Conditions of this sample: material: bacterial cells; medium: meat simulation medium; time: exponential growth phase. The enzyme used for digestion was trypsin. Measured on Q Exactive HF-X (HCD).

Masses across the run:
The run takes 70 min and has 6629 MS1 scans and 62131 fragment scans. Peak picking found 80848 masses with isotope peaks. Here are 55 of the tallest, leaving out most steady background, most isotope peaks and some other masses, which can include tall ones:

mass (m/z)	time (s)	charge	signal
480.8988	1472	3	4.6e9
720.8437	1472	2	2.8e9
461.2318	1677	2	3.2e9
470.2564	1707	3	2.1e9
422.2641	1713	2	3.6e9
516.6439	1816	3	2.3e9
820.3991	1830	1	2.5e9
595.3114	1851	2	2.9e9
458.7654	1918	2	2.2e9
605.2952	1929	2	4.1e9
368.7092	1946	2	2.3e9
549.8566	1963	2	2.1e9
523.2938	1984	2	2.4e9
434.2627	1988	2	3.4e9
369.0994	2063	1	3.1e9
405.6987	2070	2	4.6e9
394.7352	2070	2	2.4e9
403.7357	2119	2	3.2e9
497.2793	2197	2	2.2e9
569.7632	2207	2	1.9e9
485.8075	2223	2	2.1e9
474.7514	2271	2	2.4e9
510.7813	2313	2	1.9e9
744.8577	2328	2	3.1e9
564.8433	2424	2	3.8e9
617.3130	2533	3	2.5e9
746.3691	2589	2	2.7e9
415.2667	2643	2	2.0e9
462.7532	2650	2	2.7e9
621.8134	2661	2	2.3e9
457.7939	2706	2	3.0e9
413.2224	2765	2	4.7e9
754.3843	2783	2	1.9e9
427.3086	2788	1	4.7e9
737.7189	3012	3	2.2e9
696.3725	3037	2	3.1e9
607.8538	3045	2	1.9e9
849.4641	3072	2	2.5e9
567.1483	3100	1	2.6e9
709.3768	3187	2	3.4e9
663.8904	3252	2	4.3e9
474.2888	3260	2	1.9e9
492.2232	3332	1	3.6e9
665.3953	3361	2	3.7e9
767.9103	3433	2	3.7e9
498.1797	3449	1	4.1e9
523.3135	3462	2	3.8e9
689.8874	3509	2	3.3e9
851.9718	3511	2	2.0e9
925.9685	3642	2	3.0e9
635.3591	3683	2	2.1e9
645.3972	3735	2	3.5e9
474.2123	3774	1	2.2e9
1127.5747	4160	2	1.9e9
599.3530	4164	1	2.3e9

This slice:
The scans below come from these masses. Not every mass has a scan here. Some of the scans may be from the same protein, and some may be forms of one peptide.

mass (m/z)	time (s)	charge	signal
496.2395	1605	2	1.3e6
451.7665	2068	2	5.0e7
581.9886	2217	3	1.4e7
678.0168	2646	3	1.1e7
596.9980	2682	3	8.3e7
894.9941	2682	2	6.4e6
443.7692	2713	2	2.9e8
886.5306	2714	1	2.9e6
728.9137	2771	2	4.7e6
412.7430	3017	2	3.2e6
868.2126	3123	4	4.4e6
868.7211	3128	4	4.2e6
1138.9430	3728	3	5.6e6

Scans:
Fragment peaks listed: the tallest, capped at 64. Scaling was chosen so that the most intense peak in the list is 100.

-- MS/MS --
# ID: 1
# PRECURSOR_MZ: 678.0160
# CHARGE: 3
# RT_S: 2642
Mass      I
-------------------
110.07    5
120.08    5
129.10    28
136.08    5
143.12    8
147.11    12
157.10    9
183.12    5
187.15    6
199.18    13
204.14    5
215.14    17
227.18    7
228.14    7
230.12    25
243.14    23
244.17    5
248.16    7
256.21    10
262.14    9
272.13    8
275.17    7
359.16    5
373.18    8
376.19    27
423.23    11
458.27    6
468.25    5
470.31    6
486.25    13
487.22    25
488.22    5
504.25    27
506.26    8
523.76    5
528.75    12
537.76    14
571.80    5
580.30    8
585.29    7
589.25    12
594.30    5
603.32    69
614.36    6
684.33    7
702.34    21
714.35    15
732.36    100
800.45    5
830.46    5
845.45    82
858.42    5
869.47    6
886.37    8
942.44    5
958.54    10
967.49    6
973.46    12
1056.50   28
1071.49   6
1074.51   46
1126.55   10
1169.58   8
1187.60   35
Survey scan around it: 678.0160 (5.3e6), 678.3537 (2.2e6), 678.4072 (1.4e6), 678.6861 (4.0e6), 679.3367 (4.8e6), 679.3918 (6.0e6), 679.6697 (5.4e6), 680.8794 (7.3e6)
Peaks accounted for:
- 129.10: a2
- 147.11: y1
- 157.10: b2
- 187.15: internal TI-CO
- 199.18: internal LL-CO
- 215.14: internal TI
- 227.18: internal LL
- 228.14: internal VQ
- 243.14: internal LE
- 262.14: y2
- 272.13: b3
- 373.18: b4
- 376.19: y3
- 423.23: y7^2
- 458.27: internal DTIK
- 468.25: b5-H2O
- 487.22: y4-NH3
- 504.25: y4
- 528.75: b10-H2O^2
- 537.76: b10^2
- 585.29: b11-H2O^2
- 594.30: b11^2
- 603.32: y5
- 614.36: b6
- 714.35: y6-H2O
- 732.36: y6
- 845.45: y7
- 858.42: b8
- 958.54: y8
- 973.46: b9
- 1056.50: b10-H2O
- 1074.51: b10
- 1169.58: b11-H2O
- 1187.60: b11
Candidates, best first:
* VGDTIKEDDTLLEVQNDK, 0.99
Source protein: Dihydrolipoamide acetyltransferase component of pyruvate dehydrogenase complex (RAK27_16750, A0AAW9K7Y3)

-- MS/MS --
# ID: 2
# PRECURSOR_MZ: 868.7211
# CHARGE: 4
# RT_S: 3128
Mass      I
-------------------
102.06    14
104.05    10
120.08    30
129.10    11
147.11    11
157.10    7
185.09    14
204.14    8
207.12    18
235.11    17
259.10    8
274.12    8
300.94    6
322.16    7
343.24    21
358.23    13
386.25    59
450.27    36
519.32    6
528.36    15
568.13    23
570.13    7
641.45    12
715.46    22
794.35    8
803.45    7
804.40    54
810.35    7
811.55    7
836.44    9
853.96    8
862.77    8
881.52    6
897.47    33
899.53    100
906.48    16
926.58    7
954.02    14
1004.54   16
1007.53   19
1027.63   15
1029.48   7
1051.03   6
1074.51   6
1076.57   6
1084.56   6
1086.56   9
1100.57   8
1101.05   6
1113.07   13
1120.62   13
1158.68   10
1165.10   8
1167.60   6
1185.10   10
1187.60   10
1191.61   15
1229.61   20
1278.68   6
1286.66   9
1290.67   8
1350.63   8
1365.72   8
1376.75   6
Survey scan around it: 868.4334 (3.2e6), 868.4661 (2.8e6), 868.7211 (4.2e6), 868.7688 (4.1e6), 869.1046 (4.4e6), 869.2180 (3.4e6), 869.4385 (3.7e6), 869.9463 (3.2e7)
Peaks accounted for:
- 102.06: imm. E
- 129.10: a2
- 147.11: y1
- 157.10: b2
- 343.24: y3-H2O
- 358.23: y7^2
- 450.27: y9^2
- 519.32: y5
- 881.52: y9-H2O
- 899.53: y9
- 1007.53: b18^2
- 1051.03: b19^2
- 1074.51: b10
- 1076.57: y20-H2O^2
- 1100.57: b20^2
- 1165.10: b21^2
- 1187.60: b11
- 1229.61: b22^2
Candidates, best first:
* VGDTIKEDDTLLEVQNDKSVEEIPSPVTGTIK isolated at M+2, 0.90
Source protein: Dihydrolipoamide acetyltransferase component of pyruvate dehydrogenase complex (RAK27_16750, A0AAW9K7Y3)

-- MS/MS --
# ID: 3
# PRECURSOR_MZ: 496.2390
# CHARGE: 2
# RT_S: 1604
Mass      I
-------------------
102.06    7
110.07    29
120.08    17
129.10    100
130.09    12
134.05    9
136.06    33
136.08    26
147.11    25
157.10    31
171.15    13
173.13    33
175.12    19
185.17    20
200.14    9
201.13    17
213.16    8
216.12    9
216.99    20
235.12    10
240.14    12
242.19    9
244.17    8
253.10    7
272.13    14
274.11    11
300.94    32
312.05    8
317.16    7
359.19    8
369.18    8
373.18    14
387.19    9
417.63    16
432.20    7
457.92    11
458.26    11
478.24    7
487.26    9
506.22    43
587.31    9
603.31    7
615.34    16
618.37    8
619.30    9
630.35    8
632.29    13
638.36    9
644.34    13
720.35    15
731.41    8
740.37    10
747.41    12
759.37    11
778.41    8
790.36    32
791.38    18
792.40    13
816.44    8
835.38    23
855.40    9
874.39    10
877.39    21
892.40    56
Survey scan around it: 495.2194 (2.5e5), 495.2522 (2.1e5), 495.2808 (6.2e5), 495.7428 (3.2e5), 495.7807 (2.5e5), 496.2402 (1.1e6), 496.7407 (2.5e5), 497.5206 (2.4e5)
Compared with scan 1, this peptide measures about 1040.56 Da lighter. Shared peaks include scan 1's b2, b3 and b4.
Peaks accounted for:
- 102.06: imm. E
- 129.10: a2
- 134.05: y1
- 157.10: b2
- 272.13: b3
- 274.11: internal GDT
- 373.18: b4
- 506.22: y4
- 619.30: y5
- 720.35: y6
- 835.38: y7
- 874.39: y8-H2O
- 892.40: y8
Candidates, best first:
* VGDTIKEDD, 0.99
Source protein: Dihydrolipoamide acetyltransferase component of pyruvate dehydrogenase complex (RAK27_16750, A0AAW9K7Y3)

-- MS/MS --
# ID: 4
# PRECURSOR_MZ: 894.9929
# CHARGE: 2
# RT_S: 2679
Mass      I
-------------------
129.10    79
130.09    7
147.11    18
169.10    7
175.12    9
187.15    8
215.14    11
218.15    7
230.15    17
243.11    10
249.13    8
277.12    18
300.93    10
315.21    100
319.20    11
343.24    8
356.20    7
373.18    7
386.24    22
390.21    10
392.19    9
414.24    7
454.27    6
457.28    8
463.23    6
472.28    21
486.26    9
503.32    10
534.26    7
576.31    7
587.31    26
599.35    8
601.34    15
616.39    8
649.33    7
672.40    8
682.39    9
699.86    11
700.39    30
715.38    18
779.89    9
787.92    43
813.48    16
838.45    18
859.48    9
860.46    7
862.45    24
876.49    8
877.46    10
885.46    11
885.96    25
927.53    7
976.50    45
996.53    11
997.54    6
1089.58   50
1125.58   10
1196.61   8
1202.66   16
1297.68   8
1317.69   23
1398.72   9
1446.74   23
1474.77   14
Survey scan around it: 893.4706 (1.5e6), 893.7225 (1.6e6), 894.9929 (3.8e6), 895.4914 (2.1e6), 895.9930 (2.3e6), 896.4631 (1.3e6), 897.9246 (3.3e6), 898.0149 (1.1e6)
Peaks accounted for:
- 129.10: y1-H2O
- 130.09: y1-NH3
- 147.11: y1
- 169.10: internal AP
- 187.15: a2
- 215.14: b2
- 218.15: y2
- 230.15: internal TK
- 315.21: y3
- 343.24: b3
- 373.18: internal KED
- 386.24: y4
- 454.27: b4-H2O
- 457.28: y5
- 472.28: b4
- 486.26: internal KEDI
- 587.31: b5
- 601.34: y7
- 672.40: a6
- 682.39: b6-H2O
- 700.39: b6
- 715.38: y8
- 787.92: y15^2
- 813.48: b7
- 838.45: y16^2
- 862.45: y9
- 927.53: b8
- 976.50: y10
- 1089.58: y11
- 1202.66: y12
- 1317.69: y13
- 1446.74: y14
- 1474.77: b14
Candidates, best first:
* ITKEDILNFNGSAAPAK, 0.99
Source protein: Dihydrolipoamide acetyltransferase component of pyruvate dehydrogenase complex (RAK27_16750, A0AAW9K7Y3)
Another precursor seems to contribute: EFITTAEHQDLLTNR/2 at m/z 894.46, with y1 175.12, b2 277.12, b3 390.21, y7 859.48, y9 1125.58, y10 1196.61, b12 1398.72

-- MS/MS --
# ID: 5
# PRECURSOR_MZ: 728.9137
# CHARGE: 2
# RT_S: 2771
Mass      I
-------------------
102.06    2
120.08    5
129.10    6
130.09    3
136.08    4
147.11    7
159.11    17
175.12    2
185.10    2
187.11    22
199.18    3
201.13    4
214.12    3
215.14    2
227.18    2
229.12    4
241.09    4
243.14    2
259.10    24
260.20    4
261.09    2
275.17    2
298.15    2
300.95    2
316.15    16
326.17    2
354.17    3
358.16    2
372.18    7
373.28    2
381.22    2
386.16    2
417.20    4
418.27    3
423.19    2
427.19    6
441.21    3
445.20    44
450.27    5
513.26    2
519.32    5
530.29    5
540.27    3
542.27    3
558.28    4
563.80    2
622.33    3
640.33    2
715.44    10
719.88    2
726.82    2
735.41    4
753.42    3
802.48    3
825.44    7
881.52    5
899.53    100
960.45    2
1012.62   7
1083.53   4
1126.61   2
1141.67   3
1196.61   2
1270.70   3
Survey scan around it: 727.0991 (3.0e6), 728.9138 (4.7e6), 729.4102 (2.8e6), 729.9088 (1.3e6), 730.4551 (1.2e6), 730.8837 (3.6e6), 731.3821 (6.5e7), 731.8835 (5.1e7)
Peaks accounted for:
- 102.06: imm. E
- 129.10: y1-H2O
- 130.09: y1-NH3
- 147.11: y1
- 159.11: a2
- 185.10: internal PS
- 187.11: b2
- 201.13: internal VT
- 215.14: internal TI
- 229.12: internal VE
- 241.09: internal EE-H2O
- 243.14: internal EI
- 259.10: internal EE
- 260.20: y2
- 298.15: b3-H2O
- 316.15: b3
- 354.17: internal EEI-H2O
- 358.16: internal VEE
- 372.18: internal EEI
- 417.20: a4
- 418.27: y4
- 427.19: b4-H2O
- 445.20: b4
- 450.27: y9^2
- 519.32: y5
- 530.29: a5
- 540.27: b5-H2O
- 558.28: b5
- 715.44: y7
- 802.48: y8
- 881.52: y9-H2O
- 899.53: y9
- 1012.62: y10
- 1141.67: y11
- 1270.70: y12
Candidates, best first:
* SVEEIPSPVTGTIK, 0.90
Source protein: Dihydrolipoamide acetyltransferase component of pyruvate dehydrogenase complex (RAK27_16750, A0AAW9K7Y3)

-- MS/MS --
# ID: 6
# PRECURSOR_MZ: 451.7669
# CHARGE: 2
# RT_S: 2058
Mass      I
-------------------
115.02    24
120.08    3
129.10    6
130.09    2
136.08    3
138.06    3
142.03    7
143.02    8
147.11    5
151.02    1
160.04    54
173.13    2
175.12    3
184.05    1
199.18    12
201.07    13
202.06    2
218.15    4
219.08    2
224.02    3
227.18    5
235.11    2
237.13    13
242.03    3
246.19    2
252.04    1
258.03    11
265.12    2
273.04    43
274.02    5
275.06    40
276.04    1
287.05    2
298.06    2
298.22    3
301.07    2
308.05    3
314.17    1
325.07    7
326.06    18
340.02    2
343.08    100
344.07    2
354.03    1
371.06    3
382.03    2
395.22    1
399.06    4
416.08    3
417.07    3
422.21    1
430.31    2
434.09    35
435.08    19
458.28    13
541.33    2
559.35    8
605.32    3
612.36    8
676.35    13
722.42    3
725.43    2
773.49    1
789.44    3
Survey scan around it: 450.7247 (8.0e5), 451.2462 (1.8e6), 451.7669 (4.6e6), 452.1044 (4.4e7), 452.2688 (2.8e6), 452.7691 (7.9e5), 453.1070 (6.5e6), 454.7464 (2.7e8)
Peaks accounted for:
- 175.12: y1
- 199.18: a2
- 227.18: b2
- 298.22: b3
- 395.22: y7^2
- 458.28: y4
- 605.32: y5
- 612.36: y6-CH4SO
- 676.35: y6
- 725.43: y7-CH4SO
- 789.44: y7
Candidates, best first:
* ILAM(+15.99)PSVR, 0.90
Source protein: Dihydrolipoamide acetyltransferase component of pyruvate dehydrogenase complex (RAK27_16750, A0AAW9K7Y3)

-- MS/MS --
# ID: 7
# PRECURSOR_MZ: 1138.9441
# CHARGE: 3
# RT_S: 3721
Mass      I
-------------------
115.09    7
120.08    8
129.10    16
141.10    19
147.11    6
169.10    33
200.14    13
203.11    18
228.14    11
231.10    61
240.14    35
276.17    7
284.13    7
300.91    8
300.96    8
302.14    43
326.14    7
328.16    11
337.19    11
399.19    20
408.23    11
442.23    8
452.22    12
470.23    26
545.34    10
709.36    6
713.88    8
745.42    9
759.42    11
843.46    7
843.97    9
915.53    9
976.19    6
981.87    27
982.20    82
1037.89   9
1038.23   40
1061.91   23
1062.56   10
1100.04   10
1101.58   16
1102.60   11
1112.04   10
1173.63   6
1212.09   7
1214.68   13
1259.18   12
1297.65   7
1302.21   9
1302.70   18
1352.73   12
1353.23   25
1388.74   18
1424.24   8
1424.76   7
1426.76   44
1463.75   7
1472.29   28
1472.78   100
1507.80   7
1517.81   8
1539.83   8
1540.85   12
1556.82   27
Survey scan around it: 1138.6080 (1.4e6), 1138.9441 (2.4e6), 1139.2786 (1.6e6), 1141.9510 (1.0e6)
Peaks accounted for:
- 120.08: imm. F
- 129.10: y1-H2O
- 141.10: internal AP-CO
- 147.11: y1
- 169.10: internal AP
- 203.11: a2
- 231.10: b2
- 240.14: internal APA
- 276.17: internal FK
- 284.13: b3-H2O
- 302.14: b3
- 337.19: internal APAP
- 399.19: b4
- 408.23: internal PAPAA
- 442.23: a5
- 452.22: b5-H2O
- 470.23: b5
- 545.34: y5
- 709.36: b8
- 713.88: y14^2
- 745.42: y7
- 915.53: y9
- 1038.23: y31^3
- 1061.91: y32^3
- 1101.58: y11
- 1102.60: y20^2
- 1173.63: y22^2
- 1214.68: y12
- 1259.18: y24^2
- 1302.70: y25^2
- 1353.23: y26^2
- 1388.74: y27^2
- 1424.24: y28^2
- 1426.76: y14
- 1463.75: b30^2
- 1472.78: y29^2
- 1539.83: y15
- 1540.85: y15 M+1
- 1556.82: y31^2
Candidates, best first:
* TEAPAPAATSGNAALFQ(+0.98)FKLPDIGEGIAEGEIVK isolated at M+1, 0.60
* TEAPAPAATSGN(+0.98)AALFQFKLPDIGEGIAEGEIVK isolated at M+1, 0.30
Source protein: Dihydrolipoamide acetyltransferase component of pyruvate dehydrogenase complex (RAK27_16750, A0AAW9K7Y3)

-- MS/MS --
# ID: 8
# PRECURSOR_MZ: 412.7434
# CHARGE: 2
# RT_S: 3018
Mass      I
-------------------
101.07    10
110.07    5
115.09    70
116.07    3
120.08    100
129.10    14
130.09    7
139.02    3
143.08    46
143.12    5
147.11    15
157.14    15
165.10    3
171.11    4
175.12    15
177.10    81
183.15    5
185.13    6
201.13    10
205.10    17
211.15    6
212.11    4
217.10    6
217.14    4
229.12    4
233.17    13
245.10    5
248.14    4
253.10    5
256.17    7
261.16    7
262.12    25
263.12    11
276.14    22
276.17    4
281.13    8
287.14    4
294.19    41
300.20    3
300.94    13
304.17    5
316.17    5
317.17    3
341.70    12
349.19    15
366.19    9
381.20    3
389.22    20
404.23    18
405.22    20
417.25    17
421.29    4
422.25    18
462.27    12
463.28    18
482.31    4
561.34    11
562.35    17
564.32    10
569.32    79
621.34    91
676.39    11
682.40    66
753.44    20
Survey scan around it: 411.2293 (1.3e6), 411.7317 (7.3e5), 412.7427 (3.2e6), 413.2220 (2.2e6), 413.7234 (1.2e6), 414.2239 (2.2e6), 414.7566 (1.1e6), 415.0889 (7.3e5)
Peaks accounted for:
- 101.07: imm. Q
- 115.09: a2
- 120.08: imm. F
- 129.10: y1-H2O
- 130.09: y1-NH3
- 143.08: b2
- 147.11: y1
- 157.14: internal AL-CO
- 185.13: internal AL
- 233.17: internal LF-CO
- 248.14: internal FQ-CO
- 256.17: b3
- 261.16: internal LF
- 276.14: internal FQ
- 276.17: y2-H2O
- 294.19: y2
- 341.70: y5^2
- 389.22: internal LFQ
- 404.23: p-NH3^2
- 405.22: y3-NH3
- 422.25: y3
- 569.32: y4
- 682.40: y5
- 753.44: y6
Candidates, best first:
* AALFQFK, 0.99
Source protein: Dihydrolipoamide acetyltransferase component of pyruvate dehydrogenase complex (RAK27_16750, A0AAW9K7Y3)

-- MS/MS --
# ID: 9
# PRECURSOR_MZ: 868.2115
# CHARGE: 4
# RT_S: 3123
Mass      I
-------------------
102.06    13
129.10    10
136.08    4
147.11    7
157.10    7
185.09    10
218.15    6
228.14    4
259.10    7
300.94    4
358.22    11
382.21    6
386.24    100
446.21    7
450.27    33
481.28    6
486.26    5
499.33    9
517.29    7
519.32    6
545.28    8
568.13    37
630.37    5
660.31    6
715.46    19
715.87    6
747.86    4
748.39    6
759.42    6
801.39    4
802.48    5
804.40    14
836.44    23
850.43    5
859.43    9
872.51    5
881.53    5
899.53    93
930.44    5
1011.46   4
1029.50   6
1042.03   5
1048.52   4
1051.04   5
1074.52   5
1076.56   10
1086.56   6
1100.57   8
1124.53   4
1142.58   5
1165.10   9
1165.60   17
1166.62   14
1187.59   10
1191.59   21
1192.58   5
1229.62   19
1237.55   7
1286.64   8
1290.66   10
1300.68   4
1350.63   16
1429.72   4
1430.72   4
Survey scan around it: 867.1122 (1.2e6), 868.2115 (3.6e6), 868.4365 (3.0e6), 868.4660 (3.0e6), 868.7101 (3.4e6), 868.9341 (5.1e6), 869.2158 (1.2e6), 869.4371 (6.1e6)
Compared with scan 1, the neutral mass is about 1437.79 Da heavier. Shared peaks include scan 1's b2, b10, b11 and y1.
Peaks accounted for:
- 102.06: imm. E
- 129.10: a2
- 147.11: y1
- 157.10: b2
- 358.22: y7^2
- 450.27: y9^2
- 486.26: b5
- 519.32: y5
- 715.46: y7
- 802.48: y8
- 881.53: y9-H2O
- 899.53: y9
- 1042.03: b19-H2O^2
- 1051.04: b19^2
- 1074.52: b10
- 1076.56: y20-H2O^2
- 1100.57: b20^2
- 1165.10: b21^2
- 1165.60: b21^2 M+1
- 1187.59: b11
- 1229.62: b22^2
- 1300.68: b12
- 1429.72: b13
- 1430.72: b13 M+1
Candidates, best first:
* VGDTIKEDDTLLEVQNDKSVEEIPSPVTGTIK, 0.90
Source protein: Dihydrolipoamide acetyltransferase component of pyruvate dehydrogenase complex (RAK27_16750, A0AAW9K7Y3)
Another precursor seems to contribute: AGLGM(+15.99)VDGM(+15.99)LEMIPAAK/2 at m/z 868.44, with y2 218.15, y4 386.24, b5 446.21, y5 499.33, b6 545.28, y6 630.37, b7 660.31, y7 759.42, y8 872.51, y11 1191.59, b12 1237.55, y12 1290.66, b13 1350.63

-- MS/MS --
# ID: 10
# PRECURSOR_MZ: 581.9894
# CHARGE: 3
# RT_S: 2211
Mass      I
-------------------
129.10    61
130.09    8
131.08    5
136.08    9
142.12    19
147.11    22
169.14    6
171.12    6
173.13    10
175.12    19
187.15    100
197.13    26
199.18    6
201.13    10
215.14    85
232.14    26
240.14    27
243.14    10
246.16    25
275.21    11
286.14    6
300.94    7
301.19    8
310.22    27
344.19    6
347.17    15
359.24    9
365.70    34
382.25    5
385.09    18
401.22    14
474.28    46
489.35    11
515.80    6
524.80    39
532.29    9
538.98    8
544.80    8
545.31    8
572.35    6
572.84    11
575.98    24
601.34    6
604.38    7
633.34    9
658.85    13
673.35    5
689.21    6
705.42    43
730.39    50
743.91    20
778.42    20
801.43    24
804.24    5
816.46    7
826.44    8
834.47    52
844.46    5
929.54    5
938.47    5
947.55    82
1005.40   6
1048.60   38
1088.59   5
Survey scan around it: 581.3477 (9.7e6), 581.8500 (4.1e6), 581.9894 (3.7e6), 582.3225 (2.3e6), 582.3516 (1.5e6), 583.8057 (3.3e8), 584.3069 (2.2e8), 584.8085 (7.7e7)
Peaks accounted for:
- 175.12: y1
- 232.14: y2
- 240.14: b2-H2O
- 286.14: internal GID
- 347.17: y3
- 365.70: y7^2
- 401.22: y8^2
- 532.29: y5
- 538.98: y16^3
- 544.80: y11^2
- 575.98: p-H2O^3
- 601.34: y12^2
- 633.34: y6
- 658.85: y13^2
- 730.39: y7
- 743.91: y15^2
- 801.43: y8
- 816.46: a8
- 826.44: b8-H2O
- 844.46: b8
- 1088.59: y11
Candidates, best first:
* EKGIDISTVAPTGKN(+0.98)GR, 0.99
Source protein: Dihydrolipoamide acetyltransferase component of pyruvate dehydrogenase complex (RAK27_16750, A0AAW9K7Y3)

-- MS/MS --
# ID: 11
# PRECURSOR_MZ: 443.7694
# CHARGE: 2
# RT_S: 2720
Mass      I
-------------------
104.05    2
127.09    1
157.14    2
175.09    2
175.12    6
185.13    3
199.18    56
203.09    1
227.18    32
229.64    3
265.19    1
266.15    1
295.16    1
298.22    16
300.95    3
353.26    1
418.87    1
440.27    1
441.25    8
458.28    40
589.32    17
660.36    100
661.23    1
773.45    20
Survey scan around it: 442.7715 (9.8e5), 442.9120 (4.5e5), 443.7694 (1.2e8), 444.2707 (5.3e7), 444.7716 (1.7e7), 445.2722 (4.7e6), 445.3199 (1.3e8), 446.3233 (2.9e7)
Compared with scan 6, the neutral mass is about 16.00 Da lighter. Recurring here: scan 6's b2, b3, y1 and y4. Moved by the same mass: scan 6's y5 to 589.32, y6 to 660.36, y7 to 773.45.
Peaks accounted for:
- 104.05: imm. M
- 157.14: internal LA-CO
- 175.09: internal AM-CO
- 175.12: y1
- 185.13: internal LA
- 199.18: a2
- 203.09: internal AM
- 227.18: b2
- 229.64: y4^2
- 295.16: y5^2
- 298.22: b3
- 440.27: y4-H2O
- 441.25: y4-NH3
- 458.28: y4
- 589.32: y5
- 660.36: y6
- 773.45: y7
Candidates, best first:
* ILAMPSVR, 0.99
Source protein: Dihydrolipoamide acetyltransferase component of pyruvate dehydrogenase complex (RAK27_16750, A0AAW9K7Y3)

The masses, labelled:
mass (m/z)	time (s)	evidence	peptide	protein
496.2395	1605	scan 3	VGDTIKEDD	Dihydrolipoamide acetyltransferase component of pyruvate dehydrogenase complex (A0AAW9K7Y3)
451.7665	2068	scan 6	ILAM(+15.99)PSVR	Dihydrolipoamide acetyltransferase component of pyruvate dehydrogenase complex (A0AAW9K7Y3)
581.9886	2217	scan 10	EKGIDISTVAPTGKN(+0.98)GR	Dihydrolipoamide acetyltransferase component of pyruvate dehydrogenase complex (A0AAW9K7Y3)
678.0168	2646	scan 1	VGDTIKEDDTLLEVQNDK	Dihydrolipoamide acetyltransferase component of pyruvate dehydrogenase complex (A0AAW9K7Y3)
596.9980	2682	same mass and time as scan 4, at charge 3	ITKEDILNFNGSAAPAK	Dihydrolipoamide acetyltransferase component of pyruvate dehydrogenase complex (A0AAW9K7Y3)
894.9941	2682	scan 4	ITKEDILNFNGSAAPAK	Dihydrolipoamide acetyltransferase component of pyruvate dehydrogenase complex (A0AAW9K7Y3)
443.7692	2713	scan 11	ILAMPSVR	Dihydrolipoamide acetyltransferase component of pyruvate dehydrogenase complex (A0AAW9K7Y3)
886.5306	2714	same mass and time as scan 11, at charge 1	ILAMPSVR	Dihydrolipoamide acetyltransferase component of pyruvate dehydrogenase complex (A0AAW9K7Y3)
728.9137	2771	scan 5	SVEEIPSPVTGTIK	Dihydrolipoamide acetyltransferase component of pyruvate dehydrogenase complex (A0AAW9K7Y3)
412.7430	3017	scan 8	AALFQFK	Dihydrolipoamide acetyltransferase component of pyruvate dehydrogenase complex (A0AAW9K7Y3)
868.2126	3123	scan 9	VGDTIKEDDTLLEVQNDKSVEEIPSPVTGTIK	Dihydrolipoamide acetyltransferase component of pyruvate dehydrogenase complex (A0AAW9K7Y3)
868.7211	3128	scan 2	VGDTIKEDDTLLEVQNDKSVEEIPSPVTGTIK isolated at M+2	Dihydrolipoamide acetyltransferase component of pyruvate dehydrogenase complex (A0AAW9K7Y3)
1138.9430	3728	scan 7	TEAPAPAATSGNAALFQ(+0.98)FKLPDIGEGIAEGEIVK isolated at M+1 (uncertain)	Dihydrolipoamide acetyltransferase component of pyruvate dehydrogenase complex (A0AAW9K7Y3)

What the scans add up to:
- Scans 1, 2, 3, 4, 5, 6, 7, 8, 9, 10 and 11: 9 peptides of Dihydrolipoamide acetyltransferase component of pyruvate dehydrogenase complex (RAK27_16750, A0AAW9K7Y3). These scans cover residues 26-57, 94-127, 232-239 and 244-277 of its 542 residues.